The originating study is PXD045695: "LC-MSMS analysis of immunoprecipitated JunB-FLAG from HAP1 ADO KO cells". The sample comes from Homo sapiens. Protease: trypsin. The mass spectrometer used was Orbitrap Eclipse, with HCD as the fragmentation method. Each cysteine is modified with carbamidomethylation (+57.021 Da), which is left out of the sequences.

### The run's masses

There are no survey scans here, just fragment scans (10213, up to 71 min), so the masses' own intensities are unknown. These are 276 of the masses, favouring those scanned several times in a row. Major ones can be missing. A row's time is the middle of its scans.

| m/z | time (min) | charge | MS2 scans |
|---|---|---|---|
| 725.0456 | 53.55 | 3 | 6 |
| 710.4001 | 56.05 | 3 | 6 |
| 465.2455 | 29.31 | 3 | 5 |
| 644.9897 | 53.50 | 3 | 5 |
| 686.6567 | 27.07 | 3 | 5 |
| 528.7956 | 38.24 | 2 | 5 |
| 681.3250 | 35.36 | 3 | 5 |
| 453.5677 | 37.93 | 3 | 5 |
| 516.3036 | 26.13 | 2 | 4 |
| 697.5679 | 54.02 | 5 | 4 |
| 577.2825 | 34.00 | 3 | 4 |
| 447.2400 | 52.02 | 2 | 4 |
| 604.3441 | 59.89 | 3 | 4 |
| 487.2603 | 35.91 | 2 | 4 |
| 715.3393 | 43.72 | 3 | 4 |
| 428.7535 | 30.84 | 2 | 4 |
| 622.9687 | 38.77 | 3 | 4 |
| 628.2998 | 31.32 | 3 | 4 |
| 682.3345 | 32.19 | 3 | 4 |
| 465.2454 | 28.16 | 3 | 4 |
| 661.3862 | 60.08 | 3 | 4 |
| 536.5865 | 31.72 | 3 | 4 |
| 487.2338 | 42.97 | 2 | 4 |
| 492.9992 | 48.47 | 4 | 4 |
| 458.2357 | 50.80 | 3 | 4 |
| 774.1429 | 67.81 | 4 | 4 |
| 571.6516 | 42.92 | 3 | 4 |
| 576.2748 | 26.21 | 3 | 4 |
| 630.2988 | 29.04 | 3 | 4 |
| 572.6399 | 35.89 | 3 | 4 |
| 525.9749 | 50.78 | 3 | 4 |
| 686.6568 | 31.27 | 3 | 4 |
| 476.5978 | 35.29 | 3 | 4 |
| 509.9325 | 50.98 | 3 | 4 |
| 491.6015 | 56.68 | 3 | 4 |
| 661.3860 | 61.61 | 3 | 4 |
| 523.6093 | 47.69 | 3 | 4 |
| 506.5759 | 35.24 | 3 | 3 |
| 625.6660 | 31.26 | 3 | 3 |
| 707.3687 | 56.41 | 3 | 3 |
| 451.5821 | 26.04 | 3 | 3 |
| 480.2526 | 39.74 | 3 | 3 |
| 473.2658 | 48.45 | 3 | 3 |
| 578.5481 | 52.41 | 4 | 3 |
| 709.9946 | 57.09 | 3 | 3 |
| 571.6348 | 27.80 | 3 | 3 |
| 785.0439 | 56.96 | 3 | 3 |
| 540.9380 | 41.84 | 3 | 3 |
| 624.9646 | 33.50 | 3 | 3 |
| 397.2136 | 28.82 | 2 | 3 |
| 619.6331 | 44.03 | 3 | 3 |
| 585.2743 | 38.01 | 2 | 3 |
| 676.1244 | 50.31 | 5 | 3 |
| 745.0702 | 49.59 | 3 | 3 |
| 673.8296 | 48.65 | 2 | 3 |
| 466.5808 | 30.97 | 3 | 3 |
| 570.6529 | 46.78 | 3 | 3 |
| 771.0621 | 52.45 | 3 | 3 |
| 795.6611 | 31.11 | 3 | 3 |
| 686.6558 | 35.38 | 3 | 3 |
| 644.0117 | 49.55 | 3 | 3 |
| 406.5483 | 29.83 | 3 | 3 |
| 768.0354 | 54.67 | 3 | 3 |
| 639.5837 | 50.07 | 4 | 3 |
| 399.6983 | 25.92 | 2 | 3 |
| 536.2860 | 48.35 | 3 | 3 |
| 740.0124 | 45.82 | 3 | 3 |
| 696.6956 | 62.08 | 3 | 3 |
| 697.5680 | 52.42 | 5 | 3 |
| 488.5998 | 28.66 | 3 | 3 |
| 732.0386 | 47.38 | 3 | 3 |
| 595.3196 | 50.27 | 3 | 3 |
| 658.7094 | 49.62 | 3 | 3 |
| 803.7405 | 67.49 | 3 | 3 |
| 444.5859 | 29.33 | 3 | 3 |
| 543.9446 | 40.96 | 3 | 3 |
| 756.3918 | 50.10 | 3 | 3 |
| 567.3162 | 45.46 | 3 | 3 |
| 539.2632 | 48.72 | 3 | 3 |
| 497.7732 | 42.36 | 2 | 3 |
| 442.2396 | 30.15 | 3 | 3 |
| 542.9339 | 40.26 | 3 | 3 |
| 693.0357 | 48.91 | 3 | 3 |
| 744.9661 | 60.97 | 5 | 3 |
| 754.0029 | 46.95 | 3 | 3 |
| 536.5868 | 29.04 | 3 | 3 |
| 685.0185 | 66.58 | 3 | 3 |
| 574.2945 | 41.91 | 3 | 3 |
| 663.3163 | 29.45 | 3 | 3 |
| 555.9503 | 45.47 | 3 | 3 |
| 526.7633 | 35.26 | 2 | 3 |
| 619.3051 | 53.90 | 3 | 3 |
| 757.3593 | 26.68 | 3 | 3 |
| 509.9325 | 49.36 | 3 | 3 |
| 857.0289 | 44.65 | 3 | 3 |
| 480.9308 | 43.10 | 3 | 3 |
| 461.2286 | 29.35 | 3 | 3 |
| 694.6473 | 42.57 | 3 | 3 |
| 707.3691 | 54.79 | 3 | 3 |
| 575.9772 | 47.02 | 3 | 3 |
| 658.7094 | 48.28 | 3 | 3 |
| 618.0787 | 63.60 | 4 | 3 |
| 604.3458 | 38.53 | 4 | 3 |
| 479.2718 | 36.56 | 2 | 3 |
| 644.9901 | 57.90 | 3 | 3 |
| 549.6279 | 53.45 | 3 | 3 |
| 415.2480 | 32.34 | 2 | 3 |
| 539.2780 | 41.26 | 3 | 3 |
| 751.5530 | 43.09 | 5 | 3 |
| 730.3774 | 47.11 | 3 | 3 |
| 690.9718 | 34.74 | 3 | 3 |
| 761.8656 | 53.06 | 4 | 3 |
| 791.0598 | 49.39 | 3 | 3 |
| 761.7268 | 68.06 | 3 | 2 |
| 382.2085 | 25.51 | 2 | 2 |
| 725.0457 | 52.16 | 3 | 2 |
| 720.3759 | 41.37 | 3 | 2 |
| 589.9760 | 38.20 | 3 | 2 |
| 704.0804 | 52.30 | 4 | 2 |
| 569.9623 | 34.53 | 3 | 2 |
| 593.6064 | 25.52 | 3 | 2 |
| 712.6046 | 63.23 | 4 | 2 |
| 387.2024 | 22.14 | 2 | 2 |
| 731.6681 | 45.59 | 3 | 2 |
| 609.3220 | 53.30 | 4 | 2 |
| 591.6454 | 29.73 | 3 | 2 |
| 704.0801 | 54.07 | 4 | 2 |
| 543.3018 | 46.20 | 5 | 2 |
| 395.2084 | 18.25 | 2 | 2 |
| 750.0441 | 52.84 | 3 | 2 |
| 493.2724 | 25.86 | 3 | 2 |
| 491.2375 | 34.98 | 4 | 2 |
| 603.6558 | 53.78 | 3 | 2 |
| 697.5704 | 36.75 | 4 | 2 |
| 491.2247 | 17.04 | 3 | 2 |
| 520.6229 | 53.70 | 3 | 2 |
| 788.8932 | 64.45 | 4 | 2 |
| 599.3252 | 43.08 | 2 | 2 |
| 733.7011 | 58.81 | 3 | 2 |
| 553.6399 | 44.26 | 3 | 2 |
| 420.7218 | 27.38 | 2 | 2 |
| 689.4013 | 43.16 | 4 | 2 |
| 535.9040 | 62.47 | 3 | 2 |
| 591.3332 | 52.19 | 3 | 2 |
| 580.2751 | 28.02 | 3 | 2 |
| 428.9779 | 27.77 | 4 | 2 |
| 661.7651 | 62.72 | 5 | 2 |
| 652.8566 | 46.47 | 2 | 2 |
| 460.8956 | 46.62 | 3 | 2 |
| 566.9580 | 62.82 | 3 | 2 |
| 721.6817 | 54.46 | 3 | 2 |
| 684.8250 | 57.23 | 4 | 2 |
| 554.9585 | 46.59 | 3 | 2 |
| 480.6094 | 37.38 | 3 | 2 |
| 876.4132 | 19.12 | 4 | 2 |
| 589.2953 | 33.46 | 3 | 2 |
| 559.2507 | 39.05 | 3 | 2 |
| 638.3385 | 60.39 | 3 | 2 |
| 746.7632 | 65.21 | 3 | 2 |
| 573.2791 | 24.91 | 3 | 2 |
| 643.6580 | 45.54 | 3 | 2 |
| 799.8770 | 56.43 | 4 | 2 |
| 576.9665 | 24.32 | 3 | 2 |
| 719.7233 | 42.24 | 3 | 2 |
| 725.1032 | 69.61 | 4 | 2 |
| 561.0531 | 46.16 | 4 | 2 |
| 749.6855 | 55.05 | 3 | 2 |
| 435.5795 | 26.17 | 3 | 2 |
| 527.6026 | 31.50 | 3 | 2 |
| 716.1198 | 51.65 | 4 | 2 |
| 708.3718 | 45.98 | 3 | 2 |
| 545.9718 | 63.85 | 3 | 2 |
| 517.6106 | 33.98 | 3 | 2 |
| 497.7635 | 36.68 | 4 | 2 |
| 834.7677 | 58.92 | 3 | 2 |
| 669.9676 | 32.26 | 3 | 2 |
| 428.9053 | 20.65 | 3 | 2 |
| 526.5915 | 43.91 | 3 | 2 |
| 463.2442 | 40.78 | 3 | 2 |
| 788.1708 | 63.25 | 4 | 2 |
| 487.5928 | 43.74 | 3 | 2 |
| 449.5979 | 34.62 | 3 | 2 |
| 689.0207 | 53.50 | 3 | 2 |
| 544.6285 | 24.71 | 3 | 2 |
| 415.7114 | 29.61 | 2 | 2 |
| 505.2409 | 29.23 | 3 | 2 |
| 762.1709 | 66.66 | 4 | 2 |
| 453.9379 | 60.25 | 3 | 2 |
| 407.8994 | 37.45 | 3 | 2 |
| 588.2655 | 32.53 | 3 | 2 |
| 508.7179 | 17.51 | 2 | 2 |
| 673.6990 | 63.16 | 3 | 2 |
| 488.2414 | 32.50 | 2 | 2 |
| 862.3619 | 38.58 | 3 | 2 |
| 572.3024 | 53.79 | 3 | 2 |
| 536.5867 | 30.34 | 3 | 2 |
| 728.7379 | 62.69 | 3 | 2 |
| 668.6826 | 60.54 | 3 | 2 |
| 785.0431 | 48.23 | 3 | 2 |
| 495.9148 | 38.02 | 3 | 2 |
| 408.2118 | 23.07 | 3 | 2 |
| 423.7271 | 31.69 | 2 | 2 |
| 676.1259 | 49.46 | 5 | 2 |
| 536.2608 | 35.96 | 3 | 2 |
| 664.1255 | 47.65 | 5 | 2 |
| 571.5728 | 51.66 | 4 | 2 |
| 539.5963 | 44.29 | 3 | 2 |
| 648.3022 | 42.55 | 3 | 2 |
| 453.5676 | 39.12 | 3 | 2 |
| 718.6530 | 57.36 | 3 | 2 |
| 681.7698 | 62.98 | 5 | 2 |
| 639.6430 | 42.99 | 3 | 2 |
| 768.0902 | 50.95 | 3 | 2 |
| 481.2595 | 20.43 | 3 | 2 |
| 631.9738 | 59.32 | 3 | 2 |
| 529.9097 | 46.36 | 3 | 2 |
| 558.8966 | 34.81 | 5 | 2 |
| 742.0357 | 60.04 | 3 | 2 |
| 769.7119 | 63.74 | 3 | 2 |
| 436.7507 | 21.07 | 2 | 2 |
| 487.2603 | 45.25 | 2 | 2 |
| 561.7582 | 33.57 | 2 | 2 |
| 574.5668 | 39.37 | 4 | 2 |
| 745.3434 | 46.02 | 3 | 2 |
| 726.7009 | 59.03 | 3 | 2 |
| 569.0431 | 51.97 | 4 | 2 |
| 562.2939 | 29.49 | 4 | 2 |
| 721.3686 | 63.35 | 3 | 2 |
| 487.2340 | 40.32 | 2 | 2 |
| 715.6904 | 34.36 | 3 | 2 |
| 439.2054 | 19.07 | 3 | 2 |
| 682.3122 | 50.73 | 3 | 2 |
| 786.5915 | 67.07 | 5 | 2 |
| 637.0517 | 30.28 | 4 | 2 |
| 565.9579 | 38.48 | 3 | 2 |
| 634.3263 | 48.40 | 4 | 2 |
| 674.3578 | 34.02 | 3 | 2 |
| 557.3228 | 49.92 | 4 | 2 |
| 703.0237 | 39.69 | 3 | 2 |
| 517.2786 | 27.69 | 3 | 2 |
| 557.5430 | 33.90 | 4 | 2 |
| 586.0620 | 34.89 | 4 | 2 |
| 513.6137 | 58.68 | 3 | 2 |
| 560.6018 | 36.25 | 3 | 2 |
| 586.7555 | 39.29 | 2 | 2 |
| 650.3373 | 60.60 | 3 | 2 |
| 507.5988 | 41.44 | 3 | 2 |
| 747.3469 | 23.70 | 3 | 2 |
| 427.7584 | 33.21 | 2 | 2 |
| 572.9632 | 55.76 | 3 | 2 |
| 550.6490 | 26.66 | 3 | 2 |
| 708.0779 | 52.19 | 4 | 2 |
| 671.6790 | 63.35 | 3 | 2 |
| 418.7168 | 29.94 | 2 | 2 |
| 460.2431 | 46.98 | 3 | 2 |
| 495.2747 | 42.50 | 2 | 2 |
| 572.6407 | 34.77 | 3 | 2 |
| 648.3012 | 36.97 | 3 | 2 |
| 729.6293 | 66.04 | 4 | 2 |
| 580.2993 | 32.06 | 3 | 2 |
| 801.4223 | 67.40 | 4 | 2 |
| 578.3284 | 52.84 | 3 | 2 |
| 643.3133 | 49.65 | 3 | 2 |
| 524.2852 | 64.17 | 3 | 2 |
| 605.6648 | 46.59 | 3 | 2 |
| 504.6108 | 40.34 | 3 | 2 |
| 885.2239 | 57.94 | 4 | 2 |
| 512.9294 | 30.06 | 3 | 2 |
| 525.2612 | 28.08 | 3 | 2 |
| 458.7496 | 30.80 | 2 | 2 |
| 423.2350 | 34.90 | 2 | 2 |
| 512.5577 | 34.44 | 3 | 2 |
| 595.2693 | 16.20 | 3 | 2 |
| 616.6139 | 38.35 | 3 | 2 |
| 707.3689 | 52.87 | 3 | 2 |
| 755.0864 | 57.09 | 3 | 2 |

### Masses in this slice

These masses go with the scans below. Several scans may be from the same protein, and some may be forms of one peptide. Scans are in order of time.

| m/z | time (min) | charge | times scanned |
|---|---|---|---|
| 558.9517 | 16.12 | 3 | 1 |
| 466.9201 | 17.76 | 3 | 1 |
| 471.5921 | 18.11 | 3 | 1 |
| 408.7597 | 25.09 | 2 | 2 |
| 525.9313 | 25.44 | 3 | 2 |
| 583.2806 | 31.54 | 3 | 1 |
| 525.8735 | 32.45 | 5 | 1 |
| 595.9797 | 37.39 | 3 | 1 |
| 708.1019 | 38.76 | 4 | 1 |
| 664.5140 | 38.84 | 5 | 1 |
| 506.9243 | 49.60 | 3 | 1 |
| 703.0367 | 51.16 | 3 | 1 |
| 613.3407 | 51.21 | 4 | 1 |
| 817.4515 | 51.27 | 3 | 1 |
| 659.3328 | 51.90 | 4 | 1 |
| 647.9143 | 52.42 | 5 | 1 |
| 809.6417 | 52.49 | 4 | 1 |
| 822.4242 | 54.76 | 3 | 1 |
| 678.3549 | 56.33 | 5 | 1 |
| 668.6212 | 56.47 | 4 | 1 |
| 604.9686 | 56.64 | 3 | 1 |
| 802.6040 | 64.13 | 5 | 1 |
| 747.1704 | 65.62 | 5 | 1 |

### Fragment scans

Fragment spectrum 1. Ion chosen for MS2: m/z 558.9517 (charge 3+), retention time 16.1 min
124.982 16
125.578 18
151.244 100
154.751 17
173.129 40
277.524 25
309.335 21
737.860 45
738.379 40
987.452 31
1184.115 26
Proposed peptides:
#1 SISGSKKPTNDSNPSR	60%
Annotation:
a2+	173.129
y14++	737.860
y9+	987.452

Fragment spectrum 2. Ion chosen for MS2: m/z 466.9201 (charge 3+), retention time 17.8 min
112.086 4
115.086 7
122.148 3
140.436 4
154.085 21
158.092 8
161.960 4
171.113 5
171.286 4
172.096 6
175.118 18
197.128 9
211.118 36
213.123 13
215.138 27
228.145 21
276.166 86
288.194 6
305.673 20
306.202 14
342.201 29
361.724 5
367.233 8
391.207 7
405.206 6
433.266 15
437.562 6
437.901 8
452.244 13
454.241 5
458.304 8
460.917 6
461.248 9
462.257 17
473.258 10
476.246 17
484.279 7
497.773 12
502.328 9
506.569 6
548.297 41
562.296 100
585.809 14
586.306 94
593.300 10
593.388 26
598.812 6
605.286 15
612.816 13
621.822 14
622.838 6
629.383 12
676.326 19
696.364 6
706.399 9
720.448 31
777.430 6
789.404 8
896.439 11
Proposed peptides:
#1 ARPERLAEAETR	99%
Annotation:
immonium R-NH3	112.086
y1-NH3+	158.092
y1+	175.118
b2-NH3+	211.118
b2+	228.145
y2+	276.166
b5++	305.673
y10+++	391.207
y3+	405.206
b4+	454.241
precursor-H2O+++	460.917
precursor-NH3+++	461.248
b8++	462.257
y8++	473.258
y4+	476.246
b9++	497.773
b10++	562.296
y10++	586.306
y5+	605.286
b11++	612.816
y6+	676.326
int. PERLAE	696.364
b6-NH3+	706.399
b7-NH3+	777.430
y7+	789.404

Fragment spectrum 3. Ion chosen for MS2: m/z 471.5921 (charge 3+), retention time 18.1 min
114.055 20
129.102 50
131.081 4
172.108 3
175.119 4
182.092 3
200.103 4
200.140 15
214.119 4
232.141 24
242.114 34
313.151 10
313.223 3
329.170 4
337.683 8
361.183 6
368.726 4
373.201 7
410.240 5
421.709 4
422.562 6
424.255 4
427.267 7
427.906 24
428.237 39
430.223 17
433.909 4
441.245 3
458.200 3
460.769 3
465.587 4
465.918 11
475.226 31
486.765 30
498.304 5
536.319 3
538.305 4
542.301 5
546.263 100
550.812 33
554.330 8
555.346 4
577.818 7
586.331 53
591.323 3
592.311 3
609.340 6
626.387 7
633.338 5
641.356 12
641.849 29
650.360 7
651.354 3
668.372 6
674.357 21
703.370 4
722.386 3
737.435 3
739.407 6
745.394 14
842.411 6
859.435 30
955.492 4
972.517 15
Proposed peptides:
#1 (+42.01)-AQAKINAKANEGR	99%
Annotation:
b1+	114.055
int. QA-CO	172.108
y1+	175.119
int. QA	200.103
int. AK	200.140
a2+	214.119
y2+	232.141
b2+	242.114
b3+	313.151
int. AKI	313.223
y6-NH3++	329.170
y6++	337.683
y3+	361.183
y7++	373.201
y8-NH3++	421.709
int. AKIN	427.267
y8++	430.223
y12+++	433.909
b4+	441.245
y4-NH3+	458.200
b9-H2O++	460.769
precursor-H2O+++	465.587
precursor-NH3+++	465.918
y4+	475.226
y9++	486.765
b5-H2O+	536.319
y10-NH3++	542.301
y5+	546.263
y10++	550.812
b5+	554.330
y11-NH3++	577.818
y11++	586.331
b11++	591.323
y12-H2O++	641.356
y12-NH3++	641.849
y12++	650.360
b6+	668.372
y6+	674.357
b7-NH3+	722.386
b7+	739.407
y7+	745.394
y8-NH3+	842.411
y8+	859.435
y9-NH3+	955.492
y9+	972.517

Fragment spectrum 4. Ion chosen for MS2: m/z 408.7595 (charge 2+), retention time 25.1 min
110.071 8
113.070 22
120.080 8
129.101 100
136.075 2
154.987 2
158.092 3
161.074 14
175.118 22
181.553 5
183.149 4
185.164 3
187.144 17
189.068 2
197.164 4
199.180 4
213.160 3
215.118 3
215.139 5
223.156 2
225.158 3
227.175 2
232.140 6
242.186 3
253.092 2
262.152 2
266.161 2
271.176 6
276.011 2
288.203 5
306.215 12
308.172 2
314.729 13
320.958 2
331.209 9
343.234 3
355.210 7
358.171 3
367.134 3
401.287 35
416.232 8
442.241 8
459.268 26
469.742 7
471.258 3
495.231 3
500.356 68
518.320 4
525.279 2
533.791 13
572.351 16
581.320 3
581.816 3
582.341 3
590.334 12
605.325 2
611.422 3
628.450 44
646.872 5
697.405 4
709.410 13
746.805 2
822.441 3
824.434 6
Proposed peptides:
#1 GMKVLLR	99%
Annotation:
y1-NH3+	158.092
a2+	161.074
y1+	175.118
b2+	189.068
y2-NH3+	271.176
y2+	288.203
y5-NH3++	306.215
y5++	314.729
y3+	401.287
b4+	416.232
y4+	500.356
y5-NH3+	611.422
y5+	628.450

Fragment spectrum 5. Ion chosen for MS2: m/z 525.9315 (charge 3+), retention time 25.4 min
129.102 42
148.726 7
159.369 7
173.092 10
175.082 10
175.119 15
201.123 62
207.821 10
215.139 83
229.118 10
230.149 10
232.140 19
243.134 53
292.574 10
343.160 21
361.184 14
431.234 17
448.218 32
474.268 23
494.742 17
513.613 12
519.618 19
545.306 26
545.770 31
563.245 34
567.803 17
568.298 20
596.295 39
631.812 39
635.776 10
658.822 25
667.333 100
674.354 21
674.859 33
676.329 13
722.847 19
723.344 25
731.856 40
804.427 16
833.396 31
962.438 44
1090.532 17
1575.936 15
Proposed peptides:
#1 LEAATKECQALEGR	99%
Annotation:
int. AT	173.092
y1+	175.119
a2+	215.139
int. TK	230.149
y2+	232.140
b2+	243.134
y3+	361.184
y4+	474.268
y5+	545.306
y9++	545.770
y10++	596.295
y11++	631.812
y12-NH3++	658.822
y12++	667.333
y13-H2O++	722.847
y13-NH3++	723.344
y13++	731.856
y7+	833.396
y8+	962.438
y9+	1090.532

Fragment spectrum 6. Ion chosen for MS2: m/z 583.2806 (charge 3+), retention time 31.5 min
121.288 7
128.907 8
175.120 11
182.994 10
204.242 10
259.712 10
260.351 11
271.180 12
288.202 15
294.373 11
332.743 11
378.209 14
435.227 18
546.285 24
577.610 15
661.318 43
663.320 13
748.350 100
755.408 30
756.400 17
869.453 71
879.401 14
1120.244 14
Proposed peptides:
#1 VARELGENMSDEELR	99%
Annotation:
y1+	175.120
y2-NH3+	271.180
y2+	288.202
b7++	378.209
b8++	435.227
y4+	546.285
precursor-NH3+++	577.610
y5+	661.318
y6+	748.350
b7+	755.408
b8+	869.453
y7+	879.401

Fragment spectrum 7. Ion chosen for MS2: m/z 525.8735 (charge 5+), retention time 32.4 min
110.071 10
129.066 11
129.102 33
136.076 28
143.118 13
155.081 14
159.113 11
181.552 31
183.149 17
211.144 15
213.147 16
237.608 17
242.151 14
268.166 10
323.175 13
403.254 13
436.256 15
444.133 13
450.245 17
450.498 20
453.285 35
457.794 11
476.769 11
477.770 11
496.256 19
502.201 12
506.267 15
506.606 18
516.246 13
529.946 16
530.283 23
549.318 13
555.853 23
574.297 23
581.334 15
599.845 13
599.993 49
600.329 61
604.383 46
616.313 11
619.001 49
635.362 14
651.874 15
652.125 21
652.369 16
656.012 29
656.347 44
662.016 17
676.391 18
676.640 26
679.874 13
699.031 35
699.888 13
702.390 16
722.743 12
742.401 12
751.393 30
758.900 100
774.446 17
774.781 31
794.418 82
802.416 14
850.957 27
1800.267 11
Proposed peptides:
#1 AGLGGGTQEGPLAGTYKDHLKEAQAR	99%
Annotation:
immonium H	110.071
b2+	129.066
immonium Y	136.076
b3+	242.151
int. GPL	268.166
y8++	476.769
b7-H2O+	496.256
y13+++	506.267
y13+++ M+1	506.606
y14+++	529.946
y14+++ M+1	530.283
y5+	574.297
y16+++	599.993
y16+++ M+1	600.329
y17+++	619.001
y18+++	662.016
y6+	702.390
b23+++	751.393
y13++	758.900
y14++	794.418
y15++	850.957

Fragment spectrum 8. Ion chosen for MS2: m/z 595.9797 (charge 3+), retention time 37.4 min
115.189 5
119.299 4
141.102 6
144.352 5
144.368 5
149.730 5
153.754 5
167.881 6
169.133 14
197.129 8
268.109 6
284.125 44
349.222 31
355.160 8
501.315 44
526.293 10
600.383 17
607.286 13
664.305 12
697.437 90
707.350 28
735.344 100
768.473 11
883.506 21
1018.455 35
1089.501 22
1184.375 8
Proposed peptides:
#1 YRATDGAPADAPVGVLGR	90%
Annotation:
int. PV-CO	169.133
int. PV	197.129
int. PAD	284.125
y7++	349.222
int. APAD	355.160
y5+	501.315
y11++	526.293
y6+	600.383
b5+	607.286
b6+	664.305
y7+	697.437
a7+	707.350
b7+	735.344
y8+	768.473
y9+	883.506
b10+	1018.455
b11+	1089.501

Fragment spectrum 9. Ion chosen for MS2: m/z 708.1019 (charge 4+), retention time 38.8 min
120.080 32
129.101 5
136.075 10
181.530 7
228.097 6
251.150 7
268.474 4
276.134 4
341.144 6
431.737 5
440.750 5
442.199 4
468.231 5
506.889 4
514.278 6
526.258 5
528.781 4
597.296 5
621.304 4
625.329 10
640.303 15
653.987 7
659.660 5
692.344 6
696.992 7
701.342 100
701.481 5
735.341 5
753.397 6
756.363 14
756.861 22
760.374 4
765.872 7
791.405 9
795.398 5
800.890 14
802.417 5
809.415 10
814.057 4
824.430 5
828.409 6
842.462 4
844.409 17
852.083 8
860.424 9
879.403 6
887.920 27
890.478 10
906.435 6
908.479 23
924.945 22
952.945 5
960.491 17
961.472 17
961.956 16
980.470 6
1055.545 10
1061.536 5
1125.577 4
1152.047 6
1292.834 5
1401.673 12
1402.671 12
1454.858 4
Proposed peptides:
#1 LSLSHSPSVFSSAQPQDTPKATVCER	90%
Annotation:
immonium F	120.080
int. PQD	341.144
b6+	625.329
y12-H2O++	692.344
y12++	701.342
y6+	735.341
y13-H2O++	756.363
y13-NH3++	756.861
b8-H2O+	791.405
y14++	800.890
b8+	809.415
y15++	844.409
y16-NH3++	879.403
y16++	887.920
b9-H2O+	890.478
b9+	908.479
y17-NH3++	952.945
y8+	960.491
b10+	1055.545
y9+	1061.536
y12+	1401.673
y12+ M+1	1402.671

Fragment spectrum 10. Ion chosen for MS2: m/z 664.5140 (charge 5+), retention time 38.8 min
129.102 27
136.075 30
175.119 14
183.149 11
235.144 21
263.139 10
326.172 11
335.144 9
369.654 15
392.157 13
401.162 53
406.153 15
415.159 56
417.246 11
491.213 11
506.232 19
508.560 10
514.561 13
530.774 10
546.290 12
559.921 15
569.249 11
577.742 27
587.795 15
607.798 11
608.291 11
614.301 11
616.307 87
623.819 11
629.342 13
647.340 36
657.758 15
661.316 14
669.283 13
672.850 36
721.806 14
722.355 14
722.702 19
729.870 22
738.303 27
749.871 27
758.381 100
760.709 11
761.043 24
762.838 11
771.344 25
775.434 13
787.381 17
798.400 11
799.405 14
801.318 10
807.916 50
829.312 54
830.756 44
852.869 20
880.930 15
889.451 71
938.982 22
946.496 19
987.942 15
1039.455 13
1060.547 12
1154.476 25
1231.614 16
Proposed peptides:
#1 (+42.01)-MHRDSCPLDCKVYVGNLGNNGNKTELER	99%
Annotation:
immonium Y	136.075
y1+	175.119
int. VY-CO	235.144
int. VY	263.139
int. PLD	326.172
b5++	335.144
b6-H2O++	406.153
b6++	415.159
y3+	417.246
b12+++	514.561
y9++	530.774
y4+	546.290
b9++	577.742
y10++	587.795
y11-NH3++	607.798
int. PLDCK	614.301
y11++	616.307
y5+	647.340
b10++	657.758
b5+	669.283
y12++	672.850
b11++	721.806
y13++	729.870
y14-NH3++	749.871
y14++	758.381
y20+++	760.709
y20+++ M+1	761.043
b12++	771.344
y6+	775.434
y21+++	798.400
y15-NH3++	799.405
a6+	801.318
y15++	807.916
b6+	829.312
y22+++	830.756
b13++	852.869
y16-NH3++	880.930
y16++	889.451
y17++	938.982
y8+	946.496
b16++	987.942
b8+	1039.455
y9+	1060.547
b9+	1154.476
y11+	1231.614

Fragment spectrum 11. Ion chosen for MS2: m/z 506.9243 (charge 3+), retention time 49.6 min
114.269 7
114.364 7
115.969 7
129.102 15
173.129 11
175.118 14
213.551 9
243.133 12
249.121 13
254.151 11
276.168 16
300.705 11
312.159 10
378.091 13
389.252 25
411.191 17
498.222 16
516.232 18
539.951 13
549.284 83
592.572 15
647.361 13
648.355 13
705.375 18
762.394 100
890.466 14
Proposed peptides:
#1 EGLESLQGGVCLTR	99%
Annotation:
y1+	175.118
int. LE	243.133
y2+	276.168
y3+	389.252
b4-H2O+	411.191
b5-H2O+	498.222
b5+	516.232
y4+	549.284
y5+	648.355
y6+	705.375
y7+	762.394

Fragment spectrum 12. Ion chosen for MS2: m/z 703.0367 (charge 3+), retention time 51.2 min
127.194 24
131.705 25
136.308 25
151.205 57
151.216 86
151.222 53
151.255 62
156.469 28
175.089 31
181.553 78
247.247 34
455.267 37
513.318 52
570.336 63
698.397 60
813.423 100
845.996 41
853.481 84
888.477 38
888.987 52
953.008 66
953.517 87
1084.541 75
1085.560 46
Proposed peptides:
#1 MAESLRIPEGPIDQGPAIGR	90%
Annotation:
a2+	175.089
y5+	513.318
y6+	570.336
y7+	698.397
y8+	813.423
y17++	888.477
y18++	953.008
y18++ M+1	953.517
b10+	1084.541

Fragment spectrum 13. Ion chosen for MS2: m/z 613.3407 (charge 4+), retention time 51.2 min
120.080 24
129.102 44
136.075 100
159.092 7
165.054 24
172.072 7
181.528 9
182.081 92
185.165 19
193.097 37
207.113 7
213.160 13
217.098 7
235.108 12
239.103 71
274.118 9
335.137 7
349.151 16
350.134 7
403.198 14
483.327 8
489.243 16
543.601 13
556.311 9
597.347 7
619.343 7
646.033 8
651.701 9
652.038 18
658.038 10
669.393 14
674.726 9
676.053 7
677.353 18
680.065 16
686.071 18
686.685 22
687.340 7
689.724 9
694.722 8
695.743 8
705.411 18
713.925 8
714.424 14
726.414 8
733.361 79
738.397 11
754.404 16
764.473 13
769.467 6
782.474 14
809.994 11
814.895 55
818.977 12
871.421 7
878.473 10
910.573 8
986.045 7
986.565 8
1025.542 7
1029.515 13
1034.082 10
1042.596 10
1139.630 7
Proposed peptides:
#1 EGIKQLLKQGSVQKVYNGLQGY	99%
Annotation:
immonium Y	136.075
y1+	182.081
y2+	239.103
int. YNG	335.137
y3-H2O+	349.151
y3-NH3+	350.134
int. IKQL	483.327
b5+	556.311
b6+	669.393
b13++	705.411
b7-H2O+	764.473
b14++	769.467
b7+	782.474
b15-H2O++	809.994
b15++	818.977
b8+	910.573
b18++	986.045
b19-NH3++	1034.082
b19++	1042.596

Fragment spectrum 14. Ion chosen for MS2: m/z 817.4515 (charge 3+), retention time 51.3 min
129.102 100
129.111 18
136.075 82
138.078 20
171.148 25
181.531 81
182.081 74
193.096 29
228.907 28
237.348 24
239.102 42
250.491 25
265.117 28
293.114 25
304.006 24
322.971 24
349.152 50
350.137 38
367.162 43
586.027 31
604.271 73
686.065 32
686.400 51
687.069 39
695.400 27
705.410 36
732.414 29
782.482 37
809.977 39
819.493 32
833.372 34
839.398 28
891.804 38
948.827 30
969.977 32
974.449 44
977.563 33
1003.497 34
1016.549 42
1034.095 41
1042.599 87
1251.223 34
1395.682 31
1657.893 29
Same neutral mass as scan 13, in a different charge state and at about the same time. The peaks in common include that scan's b7+, b13++, b19++, y1+ and y2+.
Proposed peptides:
#1 EGIKQLLKQGSVQKVYNGLQGY	60%
Annotation:
immonium Y	136.075
y1+	182.081
y2+	239.102
y3-H2O+	349.152
y3-NH3+	350.137
y3+	367.162
b13++	705.410
b7+	782.482
b19-NH3++	1034.095
b19++	1042.599
y13-NH3+	1395.682

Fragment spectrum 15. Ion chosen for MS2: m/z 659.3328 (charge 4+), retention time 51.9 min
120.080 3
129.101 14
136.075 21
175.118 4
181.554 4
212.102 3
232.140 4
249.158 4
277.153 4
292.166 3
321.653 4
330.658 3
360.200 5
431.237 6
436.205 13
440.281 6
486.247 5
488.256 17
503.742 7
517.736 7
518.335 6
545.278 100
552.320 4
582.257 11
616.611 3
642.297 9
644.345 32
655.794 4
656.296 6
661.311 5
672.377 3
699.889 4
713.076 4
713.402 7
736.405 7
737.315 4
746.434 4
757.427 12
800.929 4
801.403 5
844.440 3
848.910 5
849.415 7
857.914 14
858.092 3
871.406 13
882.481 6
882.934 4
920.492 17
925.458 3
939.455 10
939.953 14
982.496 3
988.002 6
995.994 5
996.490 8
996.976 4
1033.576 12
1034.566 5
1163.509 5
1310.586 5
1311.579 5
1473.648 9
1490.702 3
Proposed peptides:
#1 PPGPHSSPNYEFYKLYLVGGAQGR	99%
Annotation:
immonium F	120.080
immonium Y	136.075
y1+	175.118
int. PN	212.102
y2+	232.140
int. LY-CO	249.158
int. LY	277.153
int. YK	292.166
b7-H2O++	321.653
b7++	330.658
y3+	360.200
y4+	431.237
b9++	436.205
b5+	486.247
y5+	488.256
b10++	517.736
int. KLYL	518.335
y6+	545.278
int. FYKL	552.320
b11++	582.257
b7-H2O+	642.297
y7+	644.345
b12++	655.794
y13++	736.405
b13++	737.315
y8+	757.427
y14++	800.929
b15-H2O++	848.910
b15-H2O++ M+1	849.415
b15++	857.914
b9+	871.406
y9+	920.492
b16++	939.455
b16++ M+1	939.953
y17++	988.002
b17++	995.994
b17++ M+1	996.490
y10+	1033.576
b11+	1163.509
b12+	1310.586
b12+ M+1	1311.579
b13+	1473.648

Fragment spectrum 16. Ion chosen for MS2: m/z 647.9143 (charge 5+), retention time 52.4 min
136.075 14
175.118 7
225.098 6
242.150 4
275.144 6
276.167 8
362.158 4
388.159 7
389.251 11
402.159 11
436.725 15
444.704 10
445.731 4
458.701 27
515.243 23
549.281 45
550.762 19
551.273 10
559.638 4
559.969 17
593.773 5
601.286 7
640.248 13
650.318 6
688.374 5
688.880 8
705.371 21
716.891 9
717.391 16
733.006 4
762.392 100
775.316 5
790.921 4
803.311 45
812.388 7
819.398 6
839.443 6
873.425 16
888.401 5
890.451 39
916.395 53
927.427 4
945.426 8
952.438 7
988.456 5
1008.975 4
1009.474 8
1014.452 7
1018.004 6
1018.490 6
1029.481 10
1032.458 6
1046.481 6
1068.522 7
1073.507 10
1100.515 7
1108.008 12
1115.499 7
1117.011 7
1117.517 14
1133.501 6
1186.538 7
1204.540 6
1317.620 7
Against scan 11, this peptide measures about 1716.78 Da heavier. Shared peaks include scan 11's y1+, y2+, y3+, y4+, y6+ and y7+.
Proposed peptides:
#1 SHHDYYIIATSDGTREGLESLQGGVCLTR	99%
Annotation:
immonium Y	136.075
y1+	175.118
b2+	225.098
int. LQ	242.150
y4++	275.144
y2+	276.167
b3+	362.158
y3+	389.251
b6++	402.159
y8-H2O++	436.725
y8++	445.731
b7++	458.701
b8++	515.243
y4+	549.281
b9++	550.762
b10++	601.286
b5+	640.248
y6+	705.371
y7+	762.392
a6+	775.316
b6+	803.311
y8-NH3+	873.425
a7+	888.401
y8+	890.451
b7+	916.395
b17++	952.438
b18++	1008.975
y19-NH3++	1009.474
y19++	1018.004
b8+	1029.481
y20++	1068.522
b9+	1100.515
b20-H2O++	1108.008
b20++	1117.011
b20++ M+1	1117.517

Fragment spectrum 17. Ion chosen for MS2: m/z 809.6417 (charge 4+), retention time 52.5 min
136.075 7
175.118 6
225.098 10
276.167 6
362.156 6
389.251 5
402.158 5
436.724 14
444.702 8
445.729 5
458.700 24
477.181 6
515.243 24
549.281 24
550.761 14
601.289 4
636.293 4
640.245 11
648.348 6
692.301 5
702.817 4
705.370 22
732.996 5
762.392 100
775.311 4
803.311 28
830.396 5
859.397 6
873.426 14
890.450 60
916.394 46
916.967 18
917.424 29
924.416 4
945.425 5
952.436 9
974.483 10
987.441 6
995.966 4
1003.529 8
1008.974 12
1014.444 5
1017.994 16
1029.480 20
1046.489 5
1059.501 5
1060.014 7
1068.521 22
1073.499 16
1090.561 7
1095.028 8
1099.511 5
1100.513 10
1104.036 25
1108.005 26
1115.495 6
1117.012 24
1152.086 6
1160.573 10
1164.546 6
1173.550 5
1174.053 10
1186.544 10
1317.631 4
Same neutral mass as scan 16, in a different charge state and at about the same time. Recurring here: scan 16's y3+, y4+, y6+, y7+, y8+, y8++, y19++ and y20++.
Proposed peptides:
#1 SHHDYYIIATSDGTREGLESLQGGVCLTR	99%
Annotation:
immonium Y	136.075
y1+	175.118
b2+	225.098
y2+	276.167
b3+	362.156
y3+	389.251
b6++	402.158
y8-H2O++	436.724
y8++	445.729
b7++	458.700
b4+	477.181
b8++	515.243
y4+	549.281
b9++	550.761
b10++	601.289
b5+	640.245
y5+	648.348
y6+	705.370
y7+	762.392
a6+	775.311
b6+	803.311
b15++	859.397
y8-NH3+	873.426
y8+	890.450
b7+	916.394
y17++	916.967
b17++	952.436
y18++	974.483
y9+	1003.529
b18++	1008.974
y19++	1017.994
b8+	1029.480
y20-NH3++	1060.014
y20++	1068.521
b19++	1073.499
y10+	1090.561
y21-H2O++	1095.028
b9+	1100.513
y21++	1104.036
b20-H2O++	1108.005
b20++	1117.012
y22++	1160.573
b21-H2O++	1164.546
b21++	1173.550
b21++ M+1	1174.053

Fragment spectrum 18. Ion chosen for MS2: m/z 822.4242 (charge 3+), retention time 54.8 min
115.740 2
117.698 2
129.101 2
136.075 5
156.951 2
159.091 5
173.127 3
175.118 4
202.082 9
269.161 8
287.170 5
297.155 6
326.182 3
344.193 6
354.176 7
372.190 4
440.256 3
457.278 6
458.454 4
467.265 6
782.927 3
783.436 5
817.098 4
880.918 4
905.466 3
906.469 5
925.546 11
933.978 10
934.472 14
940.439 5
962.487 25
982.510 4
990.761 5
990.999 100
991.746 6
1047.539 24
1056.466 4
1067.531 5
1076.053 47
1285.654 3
Proposed peptides:
#1 GGSLGLGGGGGMGPREAEPGELGIALR	90%
Annotation:
y1+	175.118
b3+	202.082
b4-H2O+	297.155
a5+	344.193
b5-H2O+	354.176
b5+	372.190
b6-H2O+	467.265
y15++	782.927
y18++	905.466
y9+	925.546
y19++	933.978
y19++ M+1	934.472
y20++	962.487
y21++	990.999
y22++	1047.539
y23-NH3++	1067.531
y23++	1076.053

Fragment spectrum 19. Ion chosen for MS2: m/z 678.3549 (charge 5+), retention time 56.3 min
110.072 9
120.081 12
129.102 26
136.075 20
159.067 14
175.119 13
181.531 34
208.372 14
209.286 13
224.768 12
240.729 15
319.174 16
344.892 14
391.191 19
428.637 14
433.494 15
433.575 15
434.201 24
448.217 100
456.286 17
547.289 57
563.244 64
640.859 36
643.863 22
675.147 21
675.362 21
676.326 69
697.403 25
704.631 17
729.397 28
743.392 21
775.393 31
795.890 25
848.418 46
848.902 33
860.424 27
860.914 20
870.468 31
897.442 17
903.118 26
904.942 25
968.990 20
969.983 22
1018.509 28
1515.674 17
Proposed peptides:
#1 KLAQLQVAYHQLFQEYDNHIKSSVVGSER	90%
Annotation:
immonium H	110.072
immonium F	120.081
immonium Y	136.075
y1+	175.119
y3+	391.191
y4+	448.217
y5+	547.289
b11++	640.859
b12++	697.403
y14++	795.890
y15++	860.424

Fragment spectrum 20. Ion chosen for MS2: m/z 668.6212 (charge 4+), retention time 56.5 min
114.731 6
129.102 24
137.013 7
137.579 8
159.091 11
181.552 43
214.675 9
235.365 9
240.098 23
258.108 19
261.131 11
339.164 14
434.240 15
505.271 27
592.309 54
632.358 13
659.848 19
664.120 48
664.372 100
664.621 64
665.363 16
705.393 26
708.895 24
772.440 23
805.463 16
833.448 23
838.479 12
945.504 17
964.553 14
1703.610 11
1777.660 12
Proposed peptides:
#1 EQVLKALSEEKDVLKQQLSAATSR	90%
Annotation:
b2-H2O+	240.098
b2+	258.108
b3-H2O+	339.164
y4+	434.240
y5+	505.271
y6+	592.309
precursor-H2O++++	664.120
precursor-NH3++++	664.372
precursor-NH3++++ M+1	664.621
y7+	705.393
y13++	708.895
y21+++	772.440
y22+++	805.463
y8+	833.448
y17++	945.504

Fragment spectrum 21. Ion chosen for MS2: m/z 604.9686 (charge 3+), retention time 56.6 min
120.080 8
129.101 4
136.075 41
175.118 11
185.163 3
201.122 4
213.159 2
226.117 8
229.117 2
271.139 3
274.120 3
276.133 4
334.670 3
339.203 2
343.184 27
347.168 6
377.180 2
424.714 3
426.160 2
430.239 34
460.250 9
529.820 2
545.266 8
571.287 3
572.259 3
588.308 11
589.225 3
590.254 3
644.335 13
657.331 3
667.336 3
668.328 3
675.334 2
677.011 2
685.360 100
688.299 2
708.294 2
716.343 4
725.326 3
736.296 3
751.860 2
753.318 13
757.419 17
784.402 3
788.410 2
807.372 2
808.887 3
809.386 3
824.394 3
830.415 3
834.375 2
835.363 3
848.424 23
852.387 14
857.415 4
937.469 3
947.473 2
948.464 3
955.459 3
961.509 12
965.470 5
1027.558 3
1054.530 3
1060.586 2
Proposed peptides:
#1 FQAEGGYVLYPQIGDR	99%
Annotation:
immonium F	120.080
immonium Y	136.075
y1+	175.118
int. VL-CO	185.163
int. VL	213.159
int. PQ	226.117
b2+	276.133
y6-NH3++	334.670
int. PQI	339.203
y6++	343.184
b3+	347.168
int. GGYV	377.180
y7++	424.714
y4+	460.250
y5-NH3+	571.287
y5+	588.308
b6+	590.254
y6-NH3+	668.328
y6+	685.360
a7+	725.326
b7-NH3+	736.296
b7+	753.318
a8+	824.394
y7-H2O+	830.415
b8-H2O+	834.375
b8-NH3+	835.363
y7+	848.424
b8+	852.387
a9+	937.469
y8+	961.509
b9+	965.470
Likely co-fragmented peptide: LCSGPGIVGNVLVDPSAR [z=3] - b2+ 274.120, y4+ 430.239, y5+ 545.266, y6+ 644.335, y7+ 757.419, b8+ 784.402, b10+ 955.459, b11+ 1054.530

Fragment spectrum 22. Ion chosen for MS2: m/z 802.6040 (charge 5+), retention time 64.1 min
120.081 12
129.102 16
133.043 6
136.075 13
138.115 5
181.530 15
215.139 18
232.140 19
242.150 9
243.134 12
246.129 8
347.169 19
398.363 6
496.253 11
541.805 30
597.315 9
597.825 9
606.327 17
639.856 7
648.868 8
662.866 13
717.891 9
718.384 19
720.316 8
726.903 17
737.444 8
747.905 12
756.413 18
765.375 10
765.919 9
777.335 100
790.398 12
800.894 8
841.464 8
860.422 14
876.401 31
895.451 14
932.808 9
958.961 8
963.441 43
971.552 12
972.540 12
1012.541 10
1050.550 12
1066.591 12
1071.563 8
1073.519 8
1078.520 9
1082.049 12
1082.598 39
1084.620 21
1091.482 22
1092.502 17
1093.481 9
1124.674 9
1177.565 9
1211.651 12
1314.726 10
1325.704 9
Proposed peptides:
#1 AACYTKLLEFQLALKDCEECIQLEPTFIKGYTR	90%
Annotation:
immonium F	120.081
immonium C(cam)	133.043
immonium Y	136.075
y4+	496.253
y9++	541.805
y10-H2O++	597.315
y10++	606.327
y11++	662.866
y12-H2O++	717.891
y12-NH3++	718.384
y12++	726.903
y6+	737.444
b7-H2O+	790.398
y22+++	895.451
b9+	1050.550
y9+	1082.598
y10+	1211.651
Likely co-fragmented peptide: ELSGTIKEILGTAQSVGCNVDGR [z=3] - y2+ 232.140, b2+ 243.134, y3+ 347.169, y6+ 720.316, y7+ 777.335, y8+ 876.401, y9+ 963.441

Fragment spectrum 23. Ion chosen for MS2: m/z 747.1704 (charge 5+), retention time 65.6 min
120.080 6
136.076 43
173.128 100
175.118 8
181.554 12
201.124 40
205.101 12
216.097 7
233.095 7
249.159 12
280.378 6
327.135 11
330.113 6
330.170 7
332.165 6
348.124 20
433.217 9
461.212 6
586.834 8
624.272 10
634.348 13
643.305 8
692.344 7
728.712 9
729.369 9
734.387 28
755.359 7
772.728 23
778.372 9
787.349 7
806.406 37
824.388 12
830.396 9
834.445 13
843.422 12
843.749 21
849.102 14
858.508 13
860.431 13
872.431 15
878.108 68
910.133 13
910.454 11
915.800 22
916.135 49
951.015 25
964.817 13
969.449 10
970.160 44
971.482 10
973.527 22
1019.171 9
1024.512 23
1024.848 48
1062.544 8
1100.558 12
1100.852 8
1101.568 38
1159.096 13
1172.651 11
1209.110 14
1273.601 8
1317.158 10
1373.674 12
Proposed peptides:
#1 SIMTDLYYLSQTDGAGDWREKEAKDLTELVQR	99%
Annotation:
immonium Y	136.076
a2+	173.128
y1+	175.118
b2+	201.124
int. MT-CO	205.101
int. SQ	216.097
int. MT	233.095
int. YY	327.135
int. MTD-H2O	330.113
int. TDL	330.170
b3+	332.165
int. MTD	348.124
b4+	433.217
y10++	586.834
y15+++	634.348
b6-H2O+	643.305
y19+++	734.387
y20+++	772.728
y21+++	806.406
b7+	824.388
y22+++	849.102
y7+	858.508
y23+++	878.108
y24+++	915.800
y24+++ M+1	916.135
y15++	951.015
b8-H2O+	969.449
y25+++	970.160
y8+	973.527
y26+++	1024.512
y26+++ M+1	1024.848
y28+++	1100.558
y10+	1172.651
y21++	1209.110

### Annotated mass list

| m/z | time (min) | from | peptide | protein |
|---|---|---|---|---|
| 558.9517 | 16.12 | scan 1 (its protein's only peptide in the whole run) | SISGSKKPTNDSNPSR (uncertain) | SPTY2D1, if the peptide is right (rests on one peptide) |
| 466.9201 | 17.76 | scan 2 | ARPERLAEAETR | SHROOM2 |
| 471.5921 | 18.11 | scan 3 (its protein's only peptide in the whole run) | (+42.01)-AQAKINAKANEGR | BAG2 (rests on one peptide) |
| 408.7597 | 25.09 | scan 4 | GMKVLLR | EFNB3 |
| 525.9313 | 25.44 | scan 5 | LEAATKECQALEGR | IKBKG |
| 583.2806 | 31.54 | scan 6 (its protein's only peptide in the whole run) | VARELGENMSDEELR | CETN3 (rests on one peptide) |
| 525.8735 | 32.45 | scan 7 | AGLGGGTQEGPLAGTYKDHLKEAQAR | SHROOM2 |
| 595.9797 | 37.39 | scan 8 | YRATDGAPADAPVGVLGR | SHROOM2 |
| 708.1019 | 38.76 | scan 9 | LSLSHSPSVFSSAQPQDTPKATVCER | SHROOM2 |
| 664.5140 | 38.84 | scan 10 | (+42.01)-MHRDSCPLDCKVYVGNLGNNGNKTELER | SRSF3 |
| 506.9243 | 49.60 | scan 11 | EGLESLQGGVCLTR | EFNB3 |
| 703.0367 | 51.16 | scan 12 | MAESLRIPEGPIDQGPAIGR | FUT8 |
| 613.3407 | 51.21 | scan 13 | EGIKQLLKQGSVQKVYNGLQGY | DNAJB11 |
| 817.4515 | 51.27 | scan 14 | EGIKQLLKQGSVQKVYNGLQGY (uncertain) | DNAJB11, if the peptide is right |
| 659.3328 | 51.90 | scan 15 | PPGPHSSPNYEFYKLYLVGGAQGR | EFNB3 |
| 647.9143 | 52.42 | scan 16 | SHHDYYIIATSDGTREGLESLQGGVCLTR | EFNB3 |
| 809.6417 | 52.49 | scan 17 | SHHDYYIIATSDGTREGLESLQGGVCLTR | EFNB3 |
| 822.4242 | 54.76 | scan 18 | GGSLGLGGGGGMGPREAEPGELGIALR | EFNB3 |
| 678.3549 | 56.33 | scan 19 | KLAQLQVAYHQLFQEYDNHIKSSVVGSER | IKBKG |
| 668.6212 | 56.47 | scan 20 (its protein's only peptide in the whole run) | EQVLKALSEEKDVLKQQLSAATSR | CEP55 (rests on one peptide) |
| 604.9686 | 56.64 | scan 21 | FQAEGGYVLYPQIGDR | EFNB3 |
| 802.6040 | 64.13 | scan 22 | AACYTKLLEFQLALKDCEECIQLEPTFIKGYTR | STIP1 |
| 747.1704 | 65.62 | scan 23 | SIMTDLYYLSQTDGAGDWREKEAKDLTELVQR | FUT8 |

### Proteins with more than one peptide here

- Scans 2, 7, 8 and 9: 4 peptides of Protein Shroom2 (SHROOM2, Q13796). These scans cover residues 8-19, 665-690, 1075-1092 and 1109-1134 of its 1616 residues.
- Scans 4, 11, 15, 16, 17, 18 and 21: 6 peptides of Ephrin-B3 (EFNB3, Q15768). These scans cover residues 42-57, 67-90, 131-166 and 272-298 of its 340 residues.
- Scans 5 and 19: 2 peptides of NF-kappa-B essential modulator (IKBKG, Q9Y6K9). These scans cover residues 160-173 and 226-254 of its 419 residues.
- Scans 12 and 23: 2 peptides of Alpha-(1,6)-fucosyltransferase (FUT8, Q9BYC5). These scans cover residues 63-82 and 162-193 of its 575 residues.